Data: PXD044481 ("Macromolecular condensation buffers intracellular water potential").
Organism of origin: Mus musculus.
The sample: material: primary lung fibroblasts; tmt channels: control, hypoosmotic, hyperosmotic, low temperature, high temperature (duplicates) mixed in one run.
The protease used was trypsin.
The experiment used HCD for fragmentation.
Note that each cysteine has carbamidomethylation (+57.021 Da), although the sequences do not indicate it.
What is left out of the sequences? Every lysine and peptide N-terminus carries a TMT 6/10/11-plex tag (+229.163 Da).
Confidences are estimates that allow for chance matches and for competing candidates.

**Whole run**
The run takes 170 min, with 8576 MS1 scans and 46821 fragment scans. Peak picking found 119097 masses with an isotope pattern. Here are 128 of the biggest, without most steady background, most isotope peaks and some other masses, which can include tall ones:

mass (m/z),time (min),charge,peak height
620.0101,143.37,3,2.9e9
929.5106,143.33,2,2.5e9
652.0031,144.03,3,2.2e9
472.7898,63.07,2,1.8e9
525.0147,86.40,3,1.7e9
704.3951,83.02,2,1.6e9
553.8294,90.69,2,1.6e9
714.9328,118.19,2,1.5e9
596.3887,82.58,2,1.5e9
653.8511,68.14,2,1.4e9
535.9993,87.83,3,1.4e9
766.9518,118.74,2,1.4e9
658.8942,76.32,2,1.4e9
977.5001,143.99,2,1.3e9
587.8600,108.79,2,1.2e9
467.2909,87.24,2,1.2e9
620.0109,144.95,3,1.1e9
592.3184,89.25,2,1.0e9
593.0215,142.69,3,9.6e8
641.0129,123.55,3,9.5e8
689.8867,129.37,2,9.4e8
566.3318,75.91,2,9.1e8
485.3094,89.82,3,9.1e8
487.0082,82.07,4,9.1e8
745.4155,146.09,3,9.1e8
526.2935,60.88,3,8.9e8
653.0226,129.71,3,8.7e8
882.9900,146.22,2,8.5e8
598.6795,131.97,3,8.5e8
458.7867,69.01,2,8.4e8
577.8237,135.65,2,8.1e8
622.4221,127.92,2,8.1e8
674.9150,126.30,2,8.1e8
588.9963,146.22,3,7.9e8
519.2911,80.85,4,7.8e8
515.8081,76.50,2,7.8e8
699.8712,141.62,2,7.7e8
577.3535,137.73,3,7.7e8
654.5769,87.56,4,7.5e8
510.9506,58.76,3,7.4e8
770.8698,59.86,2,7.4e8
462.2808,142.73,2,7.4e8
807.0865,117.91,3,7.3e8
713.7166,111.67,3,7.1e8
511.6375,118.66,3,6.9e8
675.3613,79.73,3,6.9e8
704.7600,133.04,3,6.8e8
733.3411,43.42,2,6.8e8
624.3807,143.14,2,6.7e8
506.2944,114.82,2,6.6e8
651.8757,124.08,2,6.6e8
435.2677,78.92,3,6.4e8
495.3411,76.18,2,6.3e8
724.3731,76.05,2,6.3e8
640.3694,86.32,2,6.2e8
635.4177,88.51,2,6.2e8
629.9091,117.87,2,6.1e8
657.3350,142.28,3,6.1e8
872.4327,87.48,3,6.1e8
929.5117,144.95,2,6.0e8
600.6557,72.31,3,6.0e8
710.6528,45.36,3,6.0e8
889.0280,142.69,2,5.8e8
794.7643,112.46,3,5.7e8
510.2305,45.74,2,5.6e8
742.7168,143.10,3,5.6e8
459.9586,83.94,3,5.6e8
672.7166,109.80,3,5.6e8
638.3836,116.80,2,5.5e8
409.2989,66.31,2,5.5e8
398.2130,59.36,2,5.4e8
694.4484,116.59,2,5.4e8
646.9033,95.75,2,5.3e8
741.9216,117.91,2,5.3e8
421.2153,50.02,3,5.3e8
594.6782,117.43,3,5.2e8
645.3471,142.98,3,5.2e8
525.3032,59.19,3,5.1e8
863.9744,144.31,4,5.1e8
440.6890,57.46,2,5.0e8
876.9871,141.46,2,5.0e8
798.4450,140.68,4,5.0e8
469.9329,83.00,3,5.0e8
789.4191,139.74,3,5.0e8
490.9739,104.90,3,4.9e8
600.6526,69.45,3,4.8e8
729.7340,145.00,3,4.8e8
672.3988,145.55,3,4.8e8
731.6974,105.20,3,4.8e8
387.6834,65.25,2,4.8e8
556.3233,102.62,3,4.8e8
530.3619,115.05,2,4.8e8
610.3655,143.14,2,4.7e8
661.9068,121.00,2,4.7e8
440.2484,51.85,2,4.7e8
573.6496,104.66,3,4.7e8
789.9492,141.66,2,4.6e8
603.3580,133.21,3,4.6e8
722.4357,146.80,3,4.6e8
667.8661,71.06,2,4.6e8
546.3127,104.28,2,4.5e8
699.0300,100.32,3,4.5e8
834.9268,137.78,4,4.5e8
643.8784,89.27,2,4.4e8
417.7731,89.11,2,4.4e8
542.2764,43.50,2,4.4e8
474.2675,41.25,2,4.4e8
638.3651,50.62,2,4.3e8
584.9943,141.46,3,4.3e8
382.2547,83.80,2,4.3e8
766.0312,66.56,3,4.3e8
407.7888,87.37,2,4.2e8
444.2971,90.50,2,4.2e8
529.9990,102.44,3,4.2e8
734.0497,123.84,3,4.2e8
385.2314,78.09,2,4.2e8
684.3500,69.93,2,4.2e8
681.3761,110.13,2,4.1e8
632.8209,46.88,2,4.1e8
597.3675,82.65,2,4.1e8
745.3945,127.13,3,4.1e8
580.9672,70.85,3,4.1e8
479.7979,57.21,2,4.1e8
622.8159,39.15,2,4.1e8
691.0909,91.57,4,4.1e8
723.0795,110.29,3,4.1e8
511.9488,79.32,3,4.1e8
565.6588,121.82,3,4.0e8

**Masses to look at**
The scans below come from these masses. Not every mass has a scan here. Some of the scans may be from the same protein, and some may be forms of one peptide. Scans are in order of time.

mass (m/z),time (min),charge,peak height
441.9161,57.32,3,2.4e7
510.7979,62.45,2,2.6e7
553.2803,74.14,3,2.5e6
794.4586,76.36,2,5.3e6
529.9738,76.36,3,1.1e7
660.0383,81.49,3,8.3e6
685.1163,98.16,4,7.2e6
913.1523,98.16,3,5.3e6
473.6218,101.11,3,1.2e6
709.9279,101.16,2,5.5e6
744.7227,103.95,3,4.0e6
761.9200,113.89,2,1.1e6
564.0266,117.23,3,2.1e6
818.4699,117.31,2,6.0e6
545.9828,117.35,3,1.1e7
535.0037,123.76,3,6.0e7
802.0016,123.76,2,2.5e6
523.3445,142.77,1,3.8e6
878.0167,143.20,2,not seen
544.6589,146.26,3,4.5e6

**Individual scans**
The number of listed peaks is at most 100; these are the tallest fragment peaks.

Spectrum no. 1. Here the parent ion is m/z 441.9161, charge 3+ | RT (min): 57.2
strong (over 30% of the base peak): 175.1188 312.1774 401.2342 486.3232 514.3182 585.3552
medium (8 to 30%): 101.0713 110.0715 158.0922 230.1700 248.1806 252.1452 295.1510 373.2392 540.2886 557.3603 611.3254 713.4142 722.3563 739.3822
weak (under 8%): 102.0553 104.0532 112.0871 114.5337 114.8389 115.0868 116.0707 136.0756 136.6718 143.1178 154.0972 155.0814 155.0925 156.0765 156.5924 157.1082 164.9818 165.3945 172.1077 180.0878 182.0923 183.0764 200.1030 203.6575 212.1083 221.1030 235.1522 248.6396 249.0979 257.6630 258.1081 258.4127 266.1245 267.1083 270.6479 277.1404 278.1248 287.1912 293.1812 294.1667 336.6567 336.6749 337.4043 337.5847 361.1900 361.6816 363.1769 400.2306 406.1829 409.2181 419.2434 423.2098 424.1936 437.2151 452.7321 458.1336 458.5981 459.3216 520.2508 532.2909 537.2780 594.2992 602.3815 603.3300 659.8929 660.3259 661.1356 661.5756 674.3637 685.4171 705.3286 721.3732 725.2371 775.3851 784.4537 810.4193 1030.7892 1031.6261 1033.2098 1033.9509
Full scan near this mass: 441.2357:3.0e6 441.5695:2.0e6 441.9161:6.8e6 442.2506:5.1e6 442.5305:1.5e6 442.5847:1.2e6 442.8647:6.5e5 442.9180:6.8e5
Identified fragments: 175.1188 (y1), 312.1774 (y2), 156.5924 (y2++), 540.2886 (y4), 270.6479 (y4++), 611.3254 (y5), 739.3822 (y6), 810.4193 (y7), 287.1912 (b1), 401.2342 (b2), 514.3182 (b3), 585.3552 (b4), 713.4142 (b5), 784.4537 (b6), 157.1082 (y1-H2O), 158.0922 (y1-NH3), 294.1667 (y2-H2O), 295.1510 (y2-NH3), 423.2098 (y3-H2O), 424.1936 (y3-NH3), 212.1083 (y3-H2O++), 594.2992 (y5-NH3), 721.3732 (y6-H2O), 722.3563 (y6-NH3), 361.1900 (y6-H2O++), 361.6816 (y6-NH3++), 373.2392 (a2), 486.3232 (a3), 557.3603 (a4), 685.4171 (a5), 172.1077 (internal AQ-CO), 200.1030 (internal AQ), 249.0979 (internal EH-H2O), 267.1083 (internal EH), 437.2151 (internal AVEH), 101.0713 (imm. Q), 102.0553 (imm. E), 110.0715 (imm. H), 112.0871 (imm. R-NH3), 230.1700 (intact tag)
Plausible peptides:
- GNLAQAVEHR - firm, 99%
Protein: Golgb1 protein (Golgb1, B2RWW2)

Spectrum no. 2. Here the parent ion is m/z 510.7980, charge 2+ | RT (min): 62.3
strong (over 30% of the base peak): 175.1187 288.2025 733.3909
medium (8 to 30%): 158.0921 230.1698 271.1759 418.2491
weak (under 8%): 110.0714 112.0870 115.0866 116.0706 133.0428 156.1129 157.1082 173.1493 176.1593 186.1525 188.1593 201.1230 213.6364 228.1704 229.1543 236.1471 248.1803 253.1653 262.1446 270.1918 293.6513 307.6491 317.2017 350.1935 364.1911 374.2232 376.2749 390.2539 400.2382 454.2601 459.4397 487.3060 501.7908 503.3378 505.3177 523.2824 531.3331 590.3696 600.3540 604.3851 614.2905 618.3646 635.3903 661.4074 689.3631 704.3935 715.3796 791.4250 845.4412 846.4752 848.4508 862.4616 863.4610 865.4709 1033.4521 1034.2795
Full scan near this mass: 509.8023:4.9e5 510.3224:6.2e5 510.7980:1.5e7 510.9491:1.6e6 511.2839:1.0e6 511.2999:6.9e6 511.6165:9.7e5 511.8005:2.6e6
Identified fragments: 175.1187 (y1), 288.2025 (y2), 704.3935 (y6), 317.2017 (b1), 418.2491 (b2), 531.3331 (b3), 618.3646 (b4), 733.3909 (b5), 846.4752 (b6), 157.1082 (y1-H2O), 158.0921 (y1-NH3), 270.1918 (y2-H2O), 271.1759 (y2-NH3), 400.2382 (b2-H2O), 600.3540 (b4-H2O), 715.3796 (b5-H2O), 390.2539 (a2), 503.3378 (a3), 590.3696 (a4), 501.7908 (prec-H2O++), 201.1230 (internal LS), 112.0870 (imm. R-NH3), 230.1698 (intact tag)
Plausible peptides:
- STLSDLR - tentative, 50%
- STLSDIR - tentative, 50%
These differ only by I and L, which have the same mass.
Protein: Sulfiredoxin-1 (Srxn1, Q9D975)

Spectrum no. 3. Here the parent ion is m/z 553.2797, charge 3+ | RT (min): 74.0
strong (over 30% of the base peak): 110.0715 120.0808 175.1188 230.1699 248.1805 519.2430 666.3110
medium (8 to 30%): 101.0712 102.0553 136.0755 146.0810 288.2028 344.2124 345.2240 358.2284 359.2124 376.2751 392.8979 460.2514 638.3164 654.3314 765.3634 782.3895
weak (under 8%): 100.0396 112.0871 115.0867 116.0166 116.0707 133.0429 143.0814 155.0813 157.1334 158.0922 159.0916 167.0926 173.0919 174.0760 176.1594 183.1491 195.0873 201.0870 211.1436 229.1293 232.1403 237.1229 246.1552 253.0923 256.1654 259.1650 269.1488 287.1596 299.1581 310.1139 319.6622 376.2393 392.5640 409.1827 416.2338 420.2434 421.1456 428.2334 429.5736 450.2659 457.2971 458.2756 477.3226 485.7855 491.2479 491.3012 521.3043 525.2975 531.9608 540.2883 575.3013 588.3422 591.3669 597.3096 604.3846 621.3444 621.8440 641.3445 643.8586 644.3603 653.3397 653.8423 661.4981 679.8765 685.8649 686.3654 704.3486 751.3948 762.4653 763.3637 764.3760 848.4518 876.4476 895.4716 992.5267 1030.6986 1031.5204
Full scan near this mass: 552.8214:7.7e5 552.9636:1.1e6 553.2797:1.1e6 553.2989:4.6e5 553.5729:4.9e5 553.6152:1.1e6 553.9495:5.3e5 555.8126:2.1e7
Identified fragments: 175.1188 (y1), 246.1552 (y2), 345.2240 (y3), 460.2514 (y4), 597.3096 (y5), 299.1581 (y5++), 654.3314 (y6), 782.3895 (y7), 895.4716 (y8), 992.5267 (y9), 359.2124 (b1), 519.2430 (b2), 666.3110 (b3), 763.3637 (b4), 876.4476 (b5), 158.0922 (y1-NH3), 229.1293 (y2-NH3), 764.3760 (y7-H2O), 765.3634 (y7-NH3), 491.2479 (a2), 638.3164 (a3), 848.4518 (a5), 167.0926 (internal GH-CO), 183.1491 (internal PL-CO), 195.0873 (internal GH), 211.1436 (internal PL), 253.0923 (internal HD), 310.1139 (internal GHD), 409.1827 (internal GHDV), 101.0712 (imm. Q), 102.0553 (imm. E), 110.0715 (imm. H), 112.0871 (imm. R-NH3), 120.0808 (imm. F), 133.0429 (imm. C(cam)), 230.1699 (intact tag)
Plausible peptides:
- ECFPLQGHDVAR - firm, 99%
Protein: Mitochondrial ribosome-associated GTPase 1 (Mtg1, Q8R2R6)

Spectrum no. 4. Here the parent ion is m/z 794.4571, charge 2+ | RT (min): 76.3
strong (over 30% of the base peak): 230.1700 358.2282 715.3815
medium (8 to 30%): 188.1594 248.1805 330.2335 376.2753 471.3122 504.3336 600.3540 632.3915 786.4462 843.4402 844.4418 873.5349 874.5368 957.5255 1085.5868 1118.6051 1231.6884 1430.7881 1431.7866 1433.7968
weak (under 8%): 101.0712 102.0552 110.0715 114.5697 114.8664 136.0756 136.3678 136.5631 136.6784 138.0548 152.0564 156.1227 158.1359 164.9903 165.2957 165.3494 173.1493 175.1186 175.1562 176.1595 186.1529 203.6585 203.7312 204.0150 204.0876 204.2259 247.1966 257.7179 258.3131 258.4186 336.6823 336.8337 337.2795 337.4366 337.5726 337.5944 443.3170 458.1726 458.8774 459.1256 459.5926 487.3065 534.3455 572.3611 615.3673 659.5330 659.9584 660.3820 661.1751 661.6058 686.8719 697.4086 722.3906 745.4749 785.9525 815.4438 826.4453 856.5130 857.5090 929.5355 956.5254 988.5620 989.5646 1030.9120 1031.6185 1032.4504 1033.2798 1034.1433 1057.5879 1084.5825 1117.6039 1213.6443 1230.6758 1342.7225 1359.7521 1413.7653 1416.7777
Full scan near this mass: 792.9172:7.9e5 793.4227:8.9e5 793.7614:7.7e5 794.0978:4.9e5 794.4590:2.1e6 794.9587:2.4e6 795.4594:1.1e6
Identified fragments: 376.2753 (y1), 504.3336 (y2), 632.3915 (y3), 745.4749 (y4), 873.5349 (y5), 988.5620 (y6), 1117.6039 (y7), 358.2282 (b1), 471.3122 (b2), 600.3540 (b3), 715.3815 (b4), 843.4402 (b5), 956.5254 (b6), 1084.5825 (b7), 487.3065 (y2-NH3), 615.3673 (y3-NH3), 856.5130 (y5-NH3), 330.2335 (a1), 443.3170 (a2), 572.3611 (a3), 815.4438 (a5), 785.9525 (prec-NH3++), 101.0712 (imm. Q), 102.0552 (imm. E), 230.1700 (intact tag), 874.5368 (y5 isotope)
Plausible peptides:
- QLEDQLQQK - firm, 99%
Protein: Golgb1 protein (Golgb1, B2RWW2)

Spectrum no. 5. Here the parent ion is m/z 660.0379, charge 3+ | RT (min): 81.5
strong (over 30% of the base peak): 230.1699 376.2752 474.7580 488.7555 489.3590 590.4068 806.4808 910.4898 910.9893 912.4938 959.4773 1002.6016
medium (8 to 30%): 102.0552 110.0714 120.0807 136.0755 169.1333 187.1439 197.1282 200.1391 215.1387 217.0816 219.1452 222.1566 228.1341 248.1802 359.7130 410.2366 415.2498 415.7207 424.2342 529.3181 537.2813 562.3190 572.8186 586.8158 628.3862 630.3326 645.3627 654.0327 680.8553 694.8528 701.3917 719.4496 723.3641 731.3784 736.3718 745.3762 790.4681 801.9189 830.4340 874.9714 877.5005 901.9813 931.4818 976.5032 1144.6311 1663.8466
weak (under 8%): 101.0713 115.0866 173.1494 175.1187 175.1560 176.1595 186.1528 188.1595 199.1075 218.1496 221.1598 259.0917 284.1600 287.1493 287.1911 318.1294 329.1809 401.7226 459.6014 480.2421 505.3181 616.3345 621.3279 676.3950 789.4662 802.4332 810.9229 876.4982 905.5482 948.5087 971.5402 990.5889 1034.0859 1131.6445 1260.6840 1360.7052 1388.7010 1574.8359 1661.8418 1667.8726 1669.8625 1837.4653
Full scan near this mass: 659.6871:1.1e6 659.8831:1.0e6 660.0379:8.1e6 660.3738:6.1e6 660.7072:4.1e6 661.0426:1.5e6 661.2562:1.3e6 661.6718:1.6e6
Identified fragments: 376.2752 (y1), 489.3590 (y2), 590.4068 (y3), 719.4496 (y4), 806.4808 (y5), 905.5482 (y6), 1002.6016 (y7), 1131.6445 (y8), 1260.6840 (y9), 287.1911 (b1), 415.2498 (b2), 562.3190 (b3), 359.7130 (b4++), 424.2342 (b5++), 976.5032 (b6), 488.7555 (b6++), 537.2813 (b7++), 586.8158 (b8++), 630.3326 (b9++), 1388.7010 (b10), 694.8528 (b10++), 745.3762 (b11++), 801.9189 (b12++), 701.3917 (b4-NH3), 830.4340 (b5-NH3), 415.7207 (b5-NH3++), 959.4773 (b6-NH3), 480.2421 (b6-NH3++), 621.3279 (b9-H2O++), 736.3718 (b11-H2O++), 948.5087 (a6), 1360.7052 (a10), 654.0327 (prec-H2O+++), 169.1333 (internal PV-CO), 187.1439 (internal TL-CO), 197.1282 (internal PV), 215.1387 (internal TL), 217.0816 (internal SE), 259.0917 (internal EE), 284.1600 (internal PVS), 318.1294 (internal SET), 101.0713 (imm. Q), 102.0552 (imm. E), 120.0807 (imm. F), 230.1699 (intact tag)
Plausible peptides:
- GQFREEPVSETLK - firm, 99%
Protein: Type IV collagen alpha 6 chain (Col4a6, Q9ESQ1)

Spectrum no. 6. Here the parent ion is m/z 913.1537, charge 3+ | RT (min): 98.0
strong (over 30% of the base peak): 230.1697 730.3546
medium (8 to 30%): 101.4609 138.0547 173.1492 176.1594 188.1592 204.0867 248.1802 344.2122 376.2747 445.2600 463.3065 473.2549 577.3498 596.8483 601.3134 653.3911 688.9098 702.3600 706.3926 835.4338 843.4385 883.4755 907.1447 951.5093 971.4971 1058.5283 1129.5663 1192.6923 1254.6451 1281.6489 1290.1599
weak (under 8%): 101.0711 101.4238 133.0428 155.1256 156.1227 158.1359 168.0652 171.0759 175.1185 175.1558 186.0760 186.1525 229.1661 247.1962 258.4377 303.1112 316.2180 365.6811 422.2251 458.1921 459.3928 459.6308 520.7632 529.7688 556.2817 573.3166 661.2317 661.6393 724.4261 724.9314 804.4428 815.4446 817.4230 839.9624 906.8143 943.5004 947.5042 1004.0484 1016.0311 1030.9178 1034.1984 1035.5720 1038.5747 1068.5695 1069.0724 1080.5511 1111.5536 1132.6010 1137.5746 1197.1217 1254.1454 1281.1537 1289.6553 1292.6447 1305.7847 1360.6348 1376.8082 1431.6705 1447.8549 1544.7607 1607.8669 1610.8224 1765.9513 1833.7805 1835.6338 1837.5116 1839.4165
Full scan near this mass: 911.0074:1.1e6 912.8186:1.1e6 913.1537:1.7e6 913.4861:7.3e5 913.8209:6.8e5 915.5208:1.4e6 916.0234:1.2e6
Identified fragments: 376.2747 (y1), 463.3065 (y2), 577.3498 (y3), 706.3926 (y4), 835.4338 (y5), 1192.6923 (y6), 596.8483 (y6++), 1305.7847 (y7), 653.3911 (y7++), 1376.8082 (y8), 688.9098 (y8++), 1447.8549 (y9), 724.4261 (y9++), 1607.8669 (y10), 804.4428 (y10++), 839.9624 (y11++), 1765.9513 (y12), 883.4755 (y12++), 947.5042 (y13++), 1004.0484 (y14++), 1068.5695 (y15++), 1132.6010 (y16++), 1197.1217 (y17++), 344.2122 (b1), 473.2549 (b2), 601.3134 (b3), 730.3546 (b4), 843.4385 (b5), 971.4971 (b6), 1058.5283 (b7), 1129.5663 (b8), 1360.6348 (b10), 1431.6705 (b11), 1544.7607 (b12), 951.5093 (b13++), 1016.0311 (b14++), 1080.5511 (b15++), 1137.5746 (b16++), 817.4230 (y5-H2O), 1111.5536 (b8-H2O), 316.2180 (a1), 445.2600 (a2), 573.3166 (a3), 702.3600 (a4), 815.4446 (a5), 943.5004 (a6), 906.8143 (prec-H2O+++), 907.1447 (prec-NH3+++), 303.1112 (internal ACA), 101.0711 (imm. Q), 133.0428 (imm. C(cam)), 230.1697 (intact tag), 724.9314 (y9++ isotope), 1069.0724 (y15++ isotope)
Plausible peptides:
- NEQELQSACAALKEENSK with an M+1 precursor - firm, 99%
Protein: Golgb1 protein (Golgb1, B2RWW2)

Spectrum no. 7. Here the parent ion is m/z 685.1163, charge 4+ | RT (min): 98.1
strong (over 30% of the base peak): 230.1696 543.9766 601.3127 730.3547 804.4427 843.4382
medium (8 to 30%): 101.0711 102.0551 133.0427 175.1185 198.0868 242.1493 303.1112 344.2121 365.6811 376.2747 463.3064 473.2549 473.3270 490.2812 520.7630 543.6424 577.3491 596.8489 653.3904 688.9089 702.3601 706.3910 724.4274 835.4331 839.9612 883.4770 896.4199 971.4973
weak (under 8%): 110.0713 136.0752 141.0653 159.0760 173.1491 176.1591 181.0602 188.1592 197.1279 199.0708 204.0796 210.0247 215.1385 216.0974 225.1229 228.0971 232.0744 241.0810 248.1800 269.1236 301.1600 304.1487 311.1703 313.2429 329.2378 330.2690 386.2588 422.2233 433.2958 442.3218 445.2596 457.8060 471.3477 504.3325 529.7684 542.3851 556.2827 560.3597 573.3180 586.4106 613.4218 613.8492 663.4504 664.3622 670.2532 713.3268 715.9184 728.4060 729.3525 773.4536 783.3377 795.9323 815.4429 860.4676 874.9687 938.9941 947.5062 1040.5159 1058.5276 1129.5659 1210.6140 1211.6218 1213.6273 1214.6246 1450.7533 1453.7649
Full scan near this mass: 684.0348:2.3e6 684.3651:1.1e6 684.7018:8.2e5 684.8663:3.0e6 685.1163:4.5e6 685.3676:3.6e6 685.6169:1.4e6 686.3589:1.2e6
Identified fragments: 376.2747 (y1), 463.3064 (y2), 577.3491 (y3), 706.3910 (y4), 835.4331 (y5), 596.8489 (y6++), 653.3904 (y7++), 688.9089 (y8++), 724.4274 (y9++), 804.4427 (y10++), 839.9612 (y11++), 883.4770 (y12++), 947.5062 (y13++), 344.2121 (b1), 473.2549 (b2), 601.3127 (b3), 730.3547 (b4), 843.4382 (b5), 971.4973 (b6), 1058.5276 (b7), 1129.5659 (b8), 715.9184 (y9-NH3++), 795.9323 (y10-NH3++), 874.9687 (y12-NH3++), 938.9941 (y13-NH3++), 713.3268 (b4-NH3), 1040.5159 (b7-H2O), 445.2596 (a2), 573.3180 (a3), 702.3601 (a4), 815.4429 (a5), 141.0653 (internal SA-H2O), 159.0760 (internal SA), 198.0868 (internal QS-H2O), 204.0796 (internal AC-CO), 216.0974 (internal QS), 232.0744 (internal AC), 242.1493 (internal LQ), 303.1112 (internal ACA), 471.3477 (internal LK), 542.3851 (internal ALK), 613.4218 (internal AALK), 101.0711 (imm. Q), 102.0551 (imm. E), 133.0427 (imm. C(cam)), 230.1696 (intact tag)
Plausible peptides:
- NEQELQSACAALKEENSK with an M+1 precursor - firm, 99%
Protein: Golgb1 protein (Golgb1, B2RWW2)

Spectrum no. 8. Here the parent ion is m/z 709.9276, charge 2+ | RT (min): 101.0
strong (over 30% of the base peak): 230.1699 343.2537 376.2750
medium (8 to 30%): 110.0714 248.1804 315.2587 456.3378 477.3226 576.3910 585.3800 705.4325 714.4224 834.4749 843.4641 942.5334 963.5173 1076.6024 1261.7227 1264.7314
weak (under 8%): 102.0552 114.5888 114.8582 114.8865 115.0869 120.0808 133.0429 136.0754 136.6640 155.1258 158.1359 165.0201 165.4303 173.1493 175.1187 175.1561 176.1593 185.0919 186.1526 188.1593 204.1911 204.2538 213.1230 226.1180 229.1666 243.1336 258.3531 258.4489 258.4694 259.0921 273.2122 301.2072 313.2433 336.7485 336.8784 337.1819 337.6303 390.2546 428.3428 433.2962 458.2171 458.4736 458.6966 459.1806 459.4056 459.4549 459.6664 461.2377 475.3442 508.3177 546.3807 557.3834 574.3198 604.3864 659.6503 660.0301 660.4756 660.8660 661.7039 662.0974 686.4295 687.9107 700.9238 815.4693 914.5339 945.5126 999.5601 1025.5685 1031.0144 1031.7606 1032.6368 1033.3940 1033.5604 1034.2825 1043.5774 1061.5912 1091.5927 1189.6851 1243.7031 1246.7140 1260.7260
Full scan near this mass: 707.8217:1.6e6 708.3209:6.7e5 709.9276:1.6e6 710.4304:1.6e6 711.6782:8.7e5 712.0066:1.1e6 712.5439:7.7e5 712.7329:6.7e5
Identified fragments: 376.2750 (y1), 477.3226 (y2), 576.3910 (y3), 705.4325 (y4), 834.4749 (y5), 963.5173 (y6), 1076.6024 (y7), 343.2537 (b1), 456.3378 (b2), 585.3800 (b3), 714.4224 (b4), 843.4641 (b5), 942.5334 (b6), 1043.5774 (b7), 945.5126 (y6-H2O), 1025.5685 (b7-H2O), 315.2587 (a1), 428.3428 (a2), 557.3834 (a3), 686.4295 (a4), 815.4693 (a5), 914.5339 (a6), 700.9238 (prec-H2O++), 243.1336 (internal LE), 259.0921 (internal EE), 102.0552 (imm. E), 230.1699 (intact tag)
Plausible peptides:
- LLEEEVTK - firm, 99%
Protein: Golgb1 protein (Golgb1, B2RWW2)

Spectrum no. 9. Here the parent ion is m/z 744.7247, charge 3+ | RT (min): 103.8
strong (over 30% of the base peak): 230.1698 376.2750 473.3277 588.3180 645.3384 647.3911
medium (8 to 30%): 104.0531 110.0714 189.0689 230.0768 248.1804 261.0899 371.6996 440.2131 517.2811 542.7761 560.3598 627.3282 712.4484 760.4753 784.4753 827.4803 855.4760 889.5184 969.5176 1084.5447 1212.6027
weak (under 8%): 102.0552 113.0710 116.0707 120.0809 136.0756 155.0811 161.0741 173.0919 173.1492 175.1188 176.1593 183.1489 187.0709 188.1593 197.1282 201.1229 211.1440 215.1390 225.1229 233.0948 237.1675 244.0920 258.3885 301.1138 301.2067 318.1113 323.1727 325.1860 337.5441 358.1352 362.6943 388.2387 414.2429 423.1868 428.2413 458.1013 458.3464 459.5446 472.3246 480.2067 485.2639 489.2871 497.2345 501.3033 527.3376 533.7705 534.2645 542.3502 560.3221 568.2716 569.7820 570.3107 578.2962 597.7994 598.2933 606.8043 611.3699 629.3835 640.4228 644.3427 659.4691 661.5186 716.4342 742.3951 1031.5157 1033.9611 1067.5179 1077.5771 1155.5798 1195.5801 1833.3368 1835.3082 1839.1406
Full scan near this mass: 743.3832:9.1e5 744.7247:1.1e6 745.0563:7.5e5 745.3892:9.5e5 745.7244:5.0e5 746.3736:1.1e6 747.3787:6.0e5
Identified fragments: 376.2750 (y1), 473.3277 (y2), 237.1675 (y2++), 560.3598 (y3), 647.3911 (y4), 760.4753 (y5), 889.5184 (y6), 1077.5771 (y8), 301.2067 (b1), 388.2387 (b2), 517.2811 (b3), 588.3180 (b4), 645.3384 (b5), 742.3951 (b6), 855.4760 (b7), 969.5176 (b8), 1084.5447 (b9), 1155.5798 (b10), 1212.6027 (b11), 542.3502 (y3-H2O), 629.3835 (y4-H2O), 570.3107 (b4-H2O), 627.3282 (b5-H2O), 1067.5179 (b9-NH3), 1195.5801 (b11-NH3), 489.2871 (a3), 560.3221 (a4), 827.4803 (a7), 155.0811 (internal GP), 161.0741 (internal GM-CO), 183.1489 (internal PL-CO), 187.0709 (internal DA), 189.0689 (internal GM), 201.1229 (internal LS), 211.1440 (internal PL), 230.0768 (internal ND), 233.0948 (internal ME-CO), 244.0920 (internal DAG), 261.0899 (internal ME), 301.1138 (internal NDA), 318.1113 (internal GME), 325.1860 (internal PLN), 358.1352 (internal NDAG), 440.2131 (internal PLND), 568.2716 (internal PLNDAG), 102.0552 (imm. E), 104.0531 (imm. M), 230.1698 (intact tag)
Plausible peptides:
- ASEAGPLNDAGMELSSPK - firm, 99%
Protein: Golgb1 protein (Golgb1, B2RWW2)

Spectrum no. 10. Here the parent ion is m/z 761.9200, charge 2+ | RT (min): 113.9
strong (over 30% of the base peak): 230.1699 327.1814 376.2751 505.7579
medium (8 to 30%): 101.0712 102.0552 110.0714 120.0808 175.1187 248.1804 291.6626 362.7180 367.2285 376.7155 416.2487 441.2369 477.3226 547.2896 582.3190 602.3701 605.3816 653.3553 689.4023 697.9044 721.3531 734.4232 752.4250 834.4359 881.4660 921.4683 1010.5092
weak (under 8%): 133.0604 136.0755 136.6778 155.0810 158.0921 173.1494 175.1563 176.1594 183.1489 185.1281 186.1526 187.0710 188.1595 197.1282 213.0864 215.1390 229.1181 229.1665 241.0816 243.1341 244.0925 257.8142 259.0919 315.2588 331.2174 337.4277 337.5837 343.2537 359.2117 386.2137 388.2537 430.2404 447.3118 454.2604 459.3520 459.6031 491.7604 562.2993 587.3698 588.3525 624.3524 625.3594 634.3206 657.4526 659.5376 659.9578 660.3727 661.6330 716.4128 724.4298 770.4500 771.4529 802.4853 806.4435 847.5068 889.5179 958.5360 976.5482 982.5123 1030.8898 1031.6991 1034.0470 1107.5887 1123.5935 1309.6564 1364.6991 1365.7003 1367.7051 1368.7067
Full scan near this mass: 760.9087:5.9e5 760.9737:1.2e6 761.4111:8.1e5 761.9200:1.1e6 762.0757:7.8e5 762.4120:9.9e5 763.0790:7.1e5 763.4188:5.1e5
Identified fragments: 376.2751 (y1), 602.3701 (y3), 689.4023 (y4), 802.4853 (y5), 889.5179 (y6), 976.5482 (y7), 1107.5887 (y8), 416.2487 (b1), 547.2896 (b2), 634.3206 (b3), 721.3531 (b4), 834.4359 (b5), 921.4683 (b6), 958.5360 (y7-H2O), 388.2537 (a1), 806.4435 (a5), 102.0552 (imm. E), 230.1699 (intact tag)
Plausible peptides:
- WMSSLSPEK - firm, 99%
Protein: Probable helicase with zinc finger domain (Helz, Q6DFV5)

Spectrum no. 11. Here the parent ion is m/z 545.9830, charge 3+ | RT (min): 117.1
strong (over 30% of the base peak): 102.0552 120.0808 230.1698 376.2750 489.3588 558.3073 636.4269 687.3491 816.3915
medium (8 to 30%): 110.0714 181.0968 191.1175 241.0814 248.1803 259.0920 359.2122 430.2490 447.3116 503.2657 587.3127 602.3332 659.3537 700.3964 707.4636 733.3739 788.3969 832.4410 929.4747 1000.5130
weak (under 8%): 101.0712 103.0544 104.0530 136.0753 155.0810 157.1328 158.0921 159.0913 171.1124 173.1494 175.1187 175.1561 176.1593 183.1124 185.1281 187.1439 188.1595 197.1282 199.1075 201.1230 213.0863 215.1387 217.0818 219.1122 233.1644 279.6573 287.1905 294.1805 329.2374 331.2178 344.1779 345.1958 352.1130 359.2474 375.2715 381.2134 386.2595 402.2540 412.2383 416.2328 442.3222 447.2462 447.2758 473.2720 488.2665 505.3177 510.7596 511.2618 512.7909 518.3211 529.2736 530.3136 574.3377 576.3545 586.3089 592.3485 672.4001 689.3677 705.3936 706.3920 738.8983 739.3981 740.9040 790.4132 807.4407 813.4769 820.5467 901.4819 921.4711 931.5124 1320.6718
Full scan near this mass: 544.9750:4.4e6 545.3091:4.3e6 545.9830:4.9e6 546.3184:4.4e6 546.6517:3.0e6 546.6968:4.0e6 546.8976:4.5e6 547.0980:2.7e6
Identified fragments: 376.2750 (y1), 489.3588 (y2), 636.4269 (y3), 707.4636 (y4), 820.5467 (y5), 359.2122 (b1), 430.2490 (b2), 558.3073 (b3), 687.3491 (b4), 816.3915 (b5), 929.4747 (b6), 1000.5130 (b7), 359.2474 (y1-NH3), 412.2383 (b2-H2O), 331.2178 (a1), 402.2540 (a2), 530.3136 (a3), 659.3537 (a4), 788.3969 (a5), 901.4819 (a6), 157.1328 (internal IA-CO), 185.1281 (internal IA), 191.1175 (internal AF-CO), 219.1122 (internal AF), 241.0814 (internal EE-H2O), 259.0920 (internal EE), 101.0712 (imm. Q), 102.0552 (imm. E), 120.0808 (imm. F), 230.1698 (intact tag)
Plausible peptides:
- EAQEEIAFLK - firm, 99%
Protein: Golgb1 protein (Golgb1, B2RWW2)

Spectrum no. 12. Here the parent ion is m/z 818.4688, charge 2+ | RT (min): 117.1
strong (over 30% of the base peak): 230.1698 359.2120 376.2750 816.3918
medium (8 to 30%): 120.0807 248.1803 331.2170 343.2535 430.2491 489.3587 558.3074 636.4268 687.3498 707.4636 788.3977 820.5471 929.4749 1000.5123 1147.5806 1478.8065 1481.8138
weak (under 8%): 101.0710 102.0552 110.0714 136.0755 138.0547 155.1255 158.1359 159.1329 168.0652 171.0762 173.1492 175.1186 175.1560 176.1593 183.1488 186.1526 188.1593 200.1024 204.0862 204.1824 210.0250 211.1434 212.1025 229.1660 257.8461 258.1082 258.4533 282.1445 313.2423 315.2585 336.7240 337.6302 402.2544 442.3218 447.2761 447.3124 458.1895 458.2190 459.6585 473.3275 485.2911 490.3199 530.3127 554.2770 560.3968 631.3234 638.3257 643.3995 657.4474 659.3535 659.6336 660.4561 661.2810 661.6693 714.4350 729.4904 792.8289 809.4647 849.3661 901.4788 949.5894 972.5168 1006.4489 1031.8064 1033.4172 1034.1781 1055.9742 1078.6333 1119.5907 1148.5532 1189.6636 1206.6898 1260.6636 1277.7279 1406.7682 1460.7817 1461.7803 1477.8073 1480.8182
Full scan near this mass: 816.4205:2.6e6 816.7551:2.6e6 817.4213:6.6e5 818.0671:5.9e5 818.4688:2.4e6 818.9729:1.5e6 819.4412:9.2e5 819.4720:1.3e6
Same neutral mass as scan 11, in a different charge state and at about the same time. Shared peaks include scan 11's b5, b6, b7, y1, y2, y3, y4 and y5.
Identified fragments: 376.2750 (y1), 489.3587 (y2), 636.4268 (y3), 707.4636 (y4), 820.5471 (y5), 949.5894 (y6), 1078.6333 (y7), 1206.6898 (y8), 1277.7279 (y9), 359.2120 (b1), 430.2491 (b2), 558.3074 (b3), 687.3498 (b4), 816.3918 (b5), 929.4749 (b6), 1000.5123 (b7), 1147.5806 (b8), 1260.6636 (b9), 1189.6636 (y8-NH3), 331.2170 (a1), 402.2544 (a2), 530.3127 (a3), 659.3535 (a4), 788.3977 (a5), 901.4788 (a6), 972.5168 (a7), 1119.5907 (a8), 809.4647 (prec-H2O++), 200.1024 (internal AQ), 258.1082 (internal QE), 458.1895 (internal AQEE), 101.0710 (imm. Q), 102.0552 (imm. E), 120.0807 (imm. F), 230.1698 (intact tag)
Plausible peptides:
- EAQEEIAFLK - firm, 99%
Protein: Golgb1 protein (Golgb1, B2RWW2)

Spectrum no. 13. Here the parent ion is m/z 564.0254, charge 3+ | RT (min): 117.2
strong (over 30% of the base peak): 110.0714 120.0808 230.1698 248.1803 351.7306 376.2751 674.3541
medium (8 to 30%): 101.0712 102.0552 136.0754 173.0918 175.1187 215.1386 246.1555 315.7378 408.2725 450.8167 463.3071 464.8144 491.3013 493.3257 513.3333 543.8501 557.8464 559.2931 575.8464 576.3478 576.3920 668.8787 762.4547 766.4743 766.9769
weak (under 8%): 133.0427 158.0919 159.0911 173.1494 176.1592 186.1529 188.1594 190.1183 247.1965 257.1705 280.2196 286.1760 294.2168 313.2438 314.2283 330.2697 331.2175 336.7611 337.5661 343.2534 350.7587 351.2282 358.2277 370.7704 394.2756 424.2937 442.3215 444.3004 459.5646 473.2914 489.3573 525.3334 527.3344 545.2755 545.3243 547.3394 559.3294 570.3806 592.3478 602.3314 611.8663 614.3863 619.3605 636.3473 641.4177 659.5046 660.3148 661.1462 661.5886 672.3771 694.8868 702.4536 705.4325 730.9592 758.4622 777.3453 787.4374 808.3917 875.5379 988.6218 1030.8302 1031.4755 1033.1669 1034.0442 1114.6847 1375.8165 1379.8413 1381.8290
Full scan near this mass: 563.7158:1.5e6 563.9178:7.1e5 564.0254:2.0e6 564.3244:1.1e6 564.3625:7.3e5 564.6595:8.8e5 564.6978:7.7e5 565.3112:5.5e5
Identified fragments: 376.2751 (y1), 463.3071 (y2), 576.3920 (y3), 705.4325 (y4), 762.4547 (y5), 875.5379 (y6), 988.6218 (y7), 294.2168 (b1++), 702.4536 (b2), 351.7306 (b2++), 408.2725 (b3++), 464.8144 (b4++), 493.3257 (b5++), 1114.6847 (b6), 557.8464 (b6++), 614.3863 (b7++), 102.0552 (imm. E), 230.1698 (intact tag)
Plausible peptides:
- KDLLGELSK - good, 90%
Protein: BRCA2-interacting transcriptional repressor EMSY (Emsy, Q8BMB0)

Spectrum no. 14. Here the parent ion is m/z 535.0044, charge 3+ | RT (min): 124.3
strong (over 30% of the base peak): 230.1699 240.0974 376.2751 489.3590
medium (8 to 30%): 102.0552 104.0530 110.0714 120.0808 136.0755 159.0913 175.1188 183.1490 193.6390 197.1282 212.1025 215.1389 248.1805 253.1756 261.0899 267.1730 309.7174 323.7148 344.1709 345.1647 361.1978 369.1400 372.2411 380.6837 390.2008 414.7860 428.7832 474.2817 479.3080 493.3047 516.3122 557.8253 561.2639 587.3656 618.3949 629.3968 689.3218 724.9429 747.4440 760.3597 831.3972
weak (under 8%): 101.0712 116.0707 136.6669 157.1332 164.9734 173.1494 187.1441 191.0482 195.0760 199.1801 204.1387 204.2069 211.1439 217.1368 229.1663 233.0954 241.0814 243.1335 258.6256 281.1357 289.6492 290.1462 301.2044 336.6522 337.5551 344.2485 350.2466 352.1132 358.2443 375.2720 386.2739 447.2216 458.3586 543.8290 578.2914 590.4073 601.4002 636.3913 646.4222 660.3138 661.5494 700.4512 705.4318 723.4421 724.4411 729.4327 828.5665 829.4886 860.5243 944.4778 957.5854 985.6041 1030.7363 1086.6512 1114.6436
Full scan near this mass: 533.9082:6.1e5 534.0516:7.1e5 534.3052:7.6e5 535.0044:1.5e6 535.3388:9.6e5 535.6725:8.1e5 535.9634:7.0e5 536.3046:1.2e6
Identified fragments: 376.2751 (y1), 489.3590 (y2), 618.3949 (y3), 747.4440 (y4), 860.5243 (y5), 957.5854 (y6), 386.2739 (b1), 193.6390 (b1++), 267.1730 (b2++), 646.4222 (b3), 323.7148 (b3++), 372.2411 (b4++), 428.7832 (b5++), 985.6041 (b6), 493.3047 (b6++), 1114.6436 (b7), 557.8253 (b7++), 729.4327 (y4-H2O), 516.3122 (b2-NH3), 629.3968 (b3-NH3), 1086.6512 (a7), 102.0552 (imm. E), 120.0808 (imm. F), 230.1699 (intact tag)
Plausible peptides:
- RFIPLEELK - firm, 99%
Protein: Thymocyte nuclear protein 1 (Thyn1, Q91YJ3)

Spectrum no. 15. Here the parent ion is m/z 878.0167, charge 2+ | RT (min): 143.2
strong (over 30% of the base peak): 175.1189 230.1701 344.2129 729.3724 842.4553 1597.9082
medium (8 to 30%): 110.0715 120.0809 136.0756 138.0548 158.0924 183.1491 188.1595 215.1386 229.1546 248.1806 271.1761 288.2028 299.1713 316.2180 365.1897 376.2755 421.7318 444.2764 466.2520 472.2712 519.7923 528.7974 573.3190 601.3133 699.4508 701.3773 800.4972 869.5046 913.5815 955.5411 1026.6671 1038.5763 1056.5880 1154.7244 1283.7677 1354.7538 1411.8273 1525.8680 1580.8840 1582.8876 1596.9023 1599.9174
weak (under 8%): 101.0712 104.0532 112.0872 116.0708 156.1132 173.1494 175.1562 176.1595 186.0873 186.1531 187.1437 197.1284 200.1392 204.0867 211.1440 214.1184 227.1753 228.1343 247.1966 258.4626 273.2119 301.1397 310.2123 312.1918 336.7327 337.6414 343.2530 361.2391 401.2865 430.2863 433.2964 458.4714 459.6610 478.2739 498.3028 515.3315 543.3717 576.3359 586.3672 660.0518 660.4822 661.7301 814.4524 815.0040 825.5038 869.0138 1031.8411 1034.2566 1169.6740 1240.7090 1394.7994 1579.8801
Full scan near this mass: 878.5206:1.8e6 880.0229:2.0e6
Identified fragments: 175.1189 (y1), 288.2028 (y2), 401.2865 (y3), 515.3315 (y4), 586.3672 (y5), 699.4508 (y6), 800.4972 (y7), 913.5815 (y8), 1026.6671 (y9), 1154.7244 (y10), 1283.7677 (y11), 1411.8273 (y12), 344.2129 (b1), 472.2712 (b2), 601.3133 (b3), 729.3724 (b4), 842.4553 (b5), 955.5411 (b6), 1056.5880 (b7), 1169.6740 (b8), 1240.7090 (b9), 1354.7538 (b10), 158.0924 (y1-NH3), 271.1761 (y2-NH3), 498.3028 (y4-NH3), 1394.7994 (y12-NH3), 1038.5763 (b7-H2O), 316.2180 (a1), 444.2764 (a2), 573.3190 (a3), 701.3773 (a4), 869.0138 (prec-H2O++), 869.5046 (prec-NH3++), 186.0873 (internal AN), 187.1437 (internal LT-CO), 197.1284 (internal LT-H2O), 200.1392 (internal NI-CO), 215.1386 (internal LT), 227.1753 (internal LL), 228.1343 (internal NI), 299.1713 (internal LAN), 101.0712 (imm. Q), 112.0872 (imm. R-NH3), 230.1701 (intact tag)
Plausible peptides:
- NQEQLLTLANILR - firm, 99%
Protein: Heme-binding protein 2 (Hebp2, Q9WU63)

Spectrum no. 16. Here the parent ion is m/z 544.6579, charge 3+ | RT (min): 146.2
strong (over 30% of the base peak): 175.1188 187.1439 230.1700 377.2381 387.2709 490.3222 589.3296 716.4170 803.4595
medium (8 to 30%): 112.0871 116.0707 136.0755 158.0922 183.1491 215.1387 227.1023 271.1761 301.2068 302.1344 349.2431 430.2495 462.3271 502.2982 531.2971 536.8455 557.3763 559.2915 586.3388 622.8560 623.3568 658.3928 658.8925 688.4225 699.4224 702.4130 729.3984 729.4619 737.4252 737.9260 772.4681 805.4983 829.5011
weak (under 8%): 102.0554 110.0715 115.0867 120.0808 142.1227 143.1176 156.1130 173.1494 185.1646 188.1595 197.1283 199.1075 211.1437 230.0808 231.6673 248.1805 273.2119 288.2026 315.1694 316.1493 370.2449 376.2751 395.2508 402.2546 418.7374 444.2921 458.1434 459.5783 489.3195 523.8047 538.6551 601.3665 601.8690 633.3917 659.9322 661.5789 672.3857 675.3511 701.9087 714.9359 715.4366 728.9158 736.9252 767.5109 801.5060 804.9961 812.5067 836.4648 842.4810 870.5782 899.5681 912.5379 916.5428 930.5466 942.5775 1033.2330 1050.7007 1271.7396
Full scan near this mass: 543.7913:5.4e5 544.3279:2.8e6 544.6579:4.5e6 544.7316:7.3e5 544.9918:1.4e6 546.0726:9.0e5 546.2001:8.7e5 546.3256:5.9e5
Identified fragments: 175.1188 (y1), 288.2026 (y2), 387.2709 (y3), 502.2982 (y4), 589.3296 (y5), 702.4130 (y6), 803.4595 (y7), 916.5428 (y8), 377.2381 (b1), 490.3222 (b2), 716.4170 (b4), 829.5011 (b5), 930.5466 (b6), 158.0922 (y1-NH3), 271.1761 (y2-NH3), 370.2449 (y3-NH3), 912.5379 (b6-H2O), 349.2431 (a1), 462.3271 (a2), 688.4225 (a4), 801.5060 (a5), 538.6551 (prec-H2O+++), 183.1491 (internal IP-CO), 187.1439 (internal IT-CO), 197.1283 (internal IT-H2O), 199.1075 (internal PE-CO), 211.1437 (internal IP), 215.1387 (internal IT), 227.1023 (internal PE), 302.1344 (internal SDV), 316.1493 (internal ISD), 102.0554 (imm. E), 112.0871 (imm. R-NH3), 120.0808 (imm. F), 230.1700 (intact tag)
Plausible peptides:
- FIPEITISDVLR - firm, 99%
Protein: L-2-hydroxyglutarate dehydrogenase, mitochondrial (L2hgdh, Q91YP0)

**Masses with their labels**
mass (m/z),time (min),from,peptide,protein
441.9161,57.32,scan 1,GNLAQAVEHR,Golgb1
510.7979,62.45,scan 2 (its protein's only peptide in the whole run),STLSDLR (I or L uncertain),Srxn1 (rests on one peptide)
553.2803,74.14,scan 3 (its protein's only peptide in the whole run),ECFPLQGHDVAR,Mtg1 (rests on one peptide)
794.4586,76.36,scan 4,QLEDQLQQK,Golgb1
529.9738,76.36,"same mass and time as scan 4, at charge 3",QLEDQLQQK,Golgb1
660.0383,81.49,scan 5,GQFREEPVSETLK,Col4a6
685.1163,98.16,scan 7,NEQELQSACAALKEENSK with an M+1 precursor,Golgb1
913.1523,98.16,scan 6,NEQELQSACAALKEENSK with an M+1 precursor,Golgb1
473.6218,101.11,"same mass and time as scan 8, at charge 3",LLEEEVTK,Golgb1
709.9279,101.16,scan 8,LLEEEVTK,Golgb1
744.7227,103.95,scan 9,ASEAGPLNDAGMELSSPK,Golgb1
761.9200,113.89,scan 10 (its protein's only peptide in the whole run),WMSSLSPEK,Helz (rests on one peptide)
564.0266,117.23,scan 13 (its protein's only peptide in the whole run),KDLLGELSK,Emsy (rests on one peptide)
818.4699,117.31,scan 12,EAQEEIAFLK,Golgb1
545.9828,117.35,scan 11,EAQEEIAFLK,Golgb1
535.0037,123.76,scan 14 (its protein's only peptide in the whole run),RFIPLEELK,Thyn1 (rests on one peptide)
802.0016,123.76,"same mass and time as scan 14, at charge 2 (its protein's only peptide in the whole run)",RFIPLEELK,Thyn1 (rests on one peptide)
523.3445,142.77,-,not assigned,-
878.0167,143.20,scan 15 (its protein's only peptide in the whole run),NQEQLLTLANILR,Hebp2 (rests on one peptide)
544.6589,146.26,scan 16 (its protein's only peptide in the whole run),FIPEITISDVLR,L2hgdh (rests on one peptide)

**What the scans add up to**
- Scans 1, 4, 6, 7, 8, 9, 11 and 12: 6 peptides of Golgb1 protein (Golgb1, B2RWW2). These scans cover residues 395-412, 430-438, 578-587, 649-666, 1874-1881 and 2049-2058 of its 3238 residues.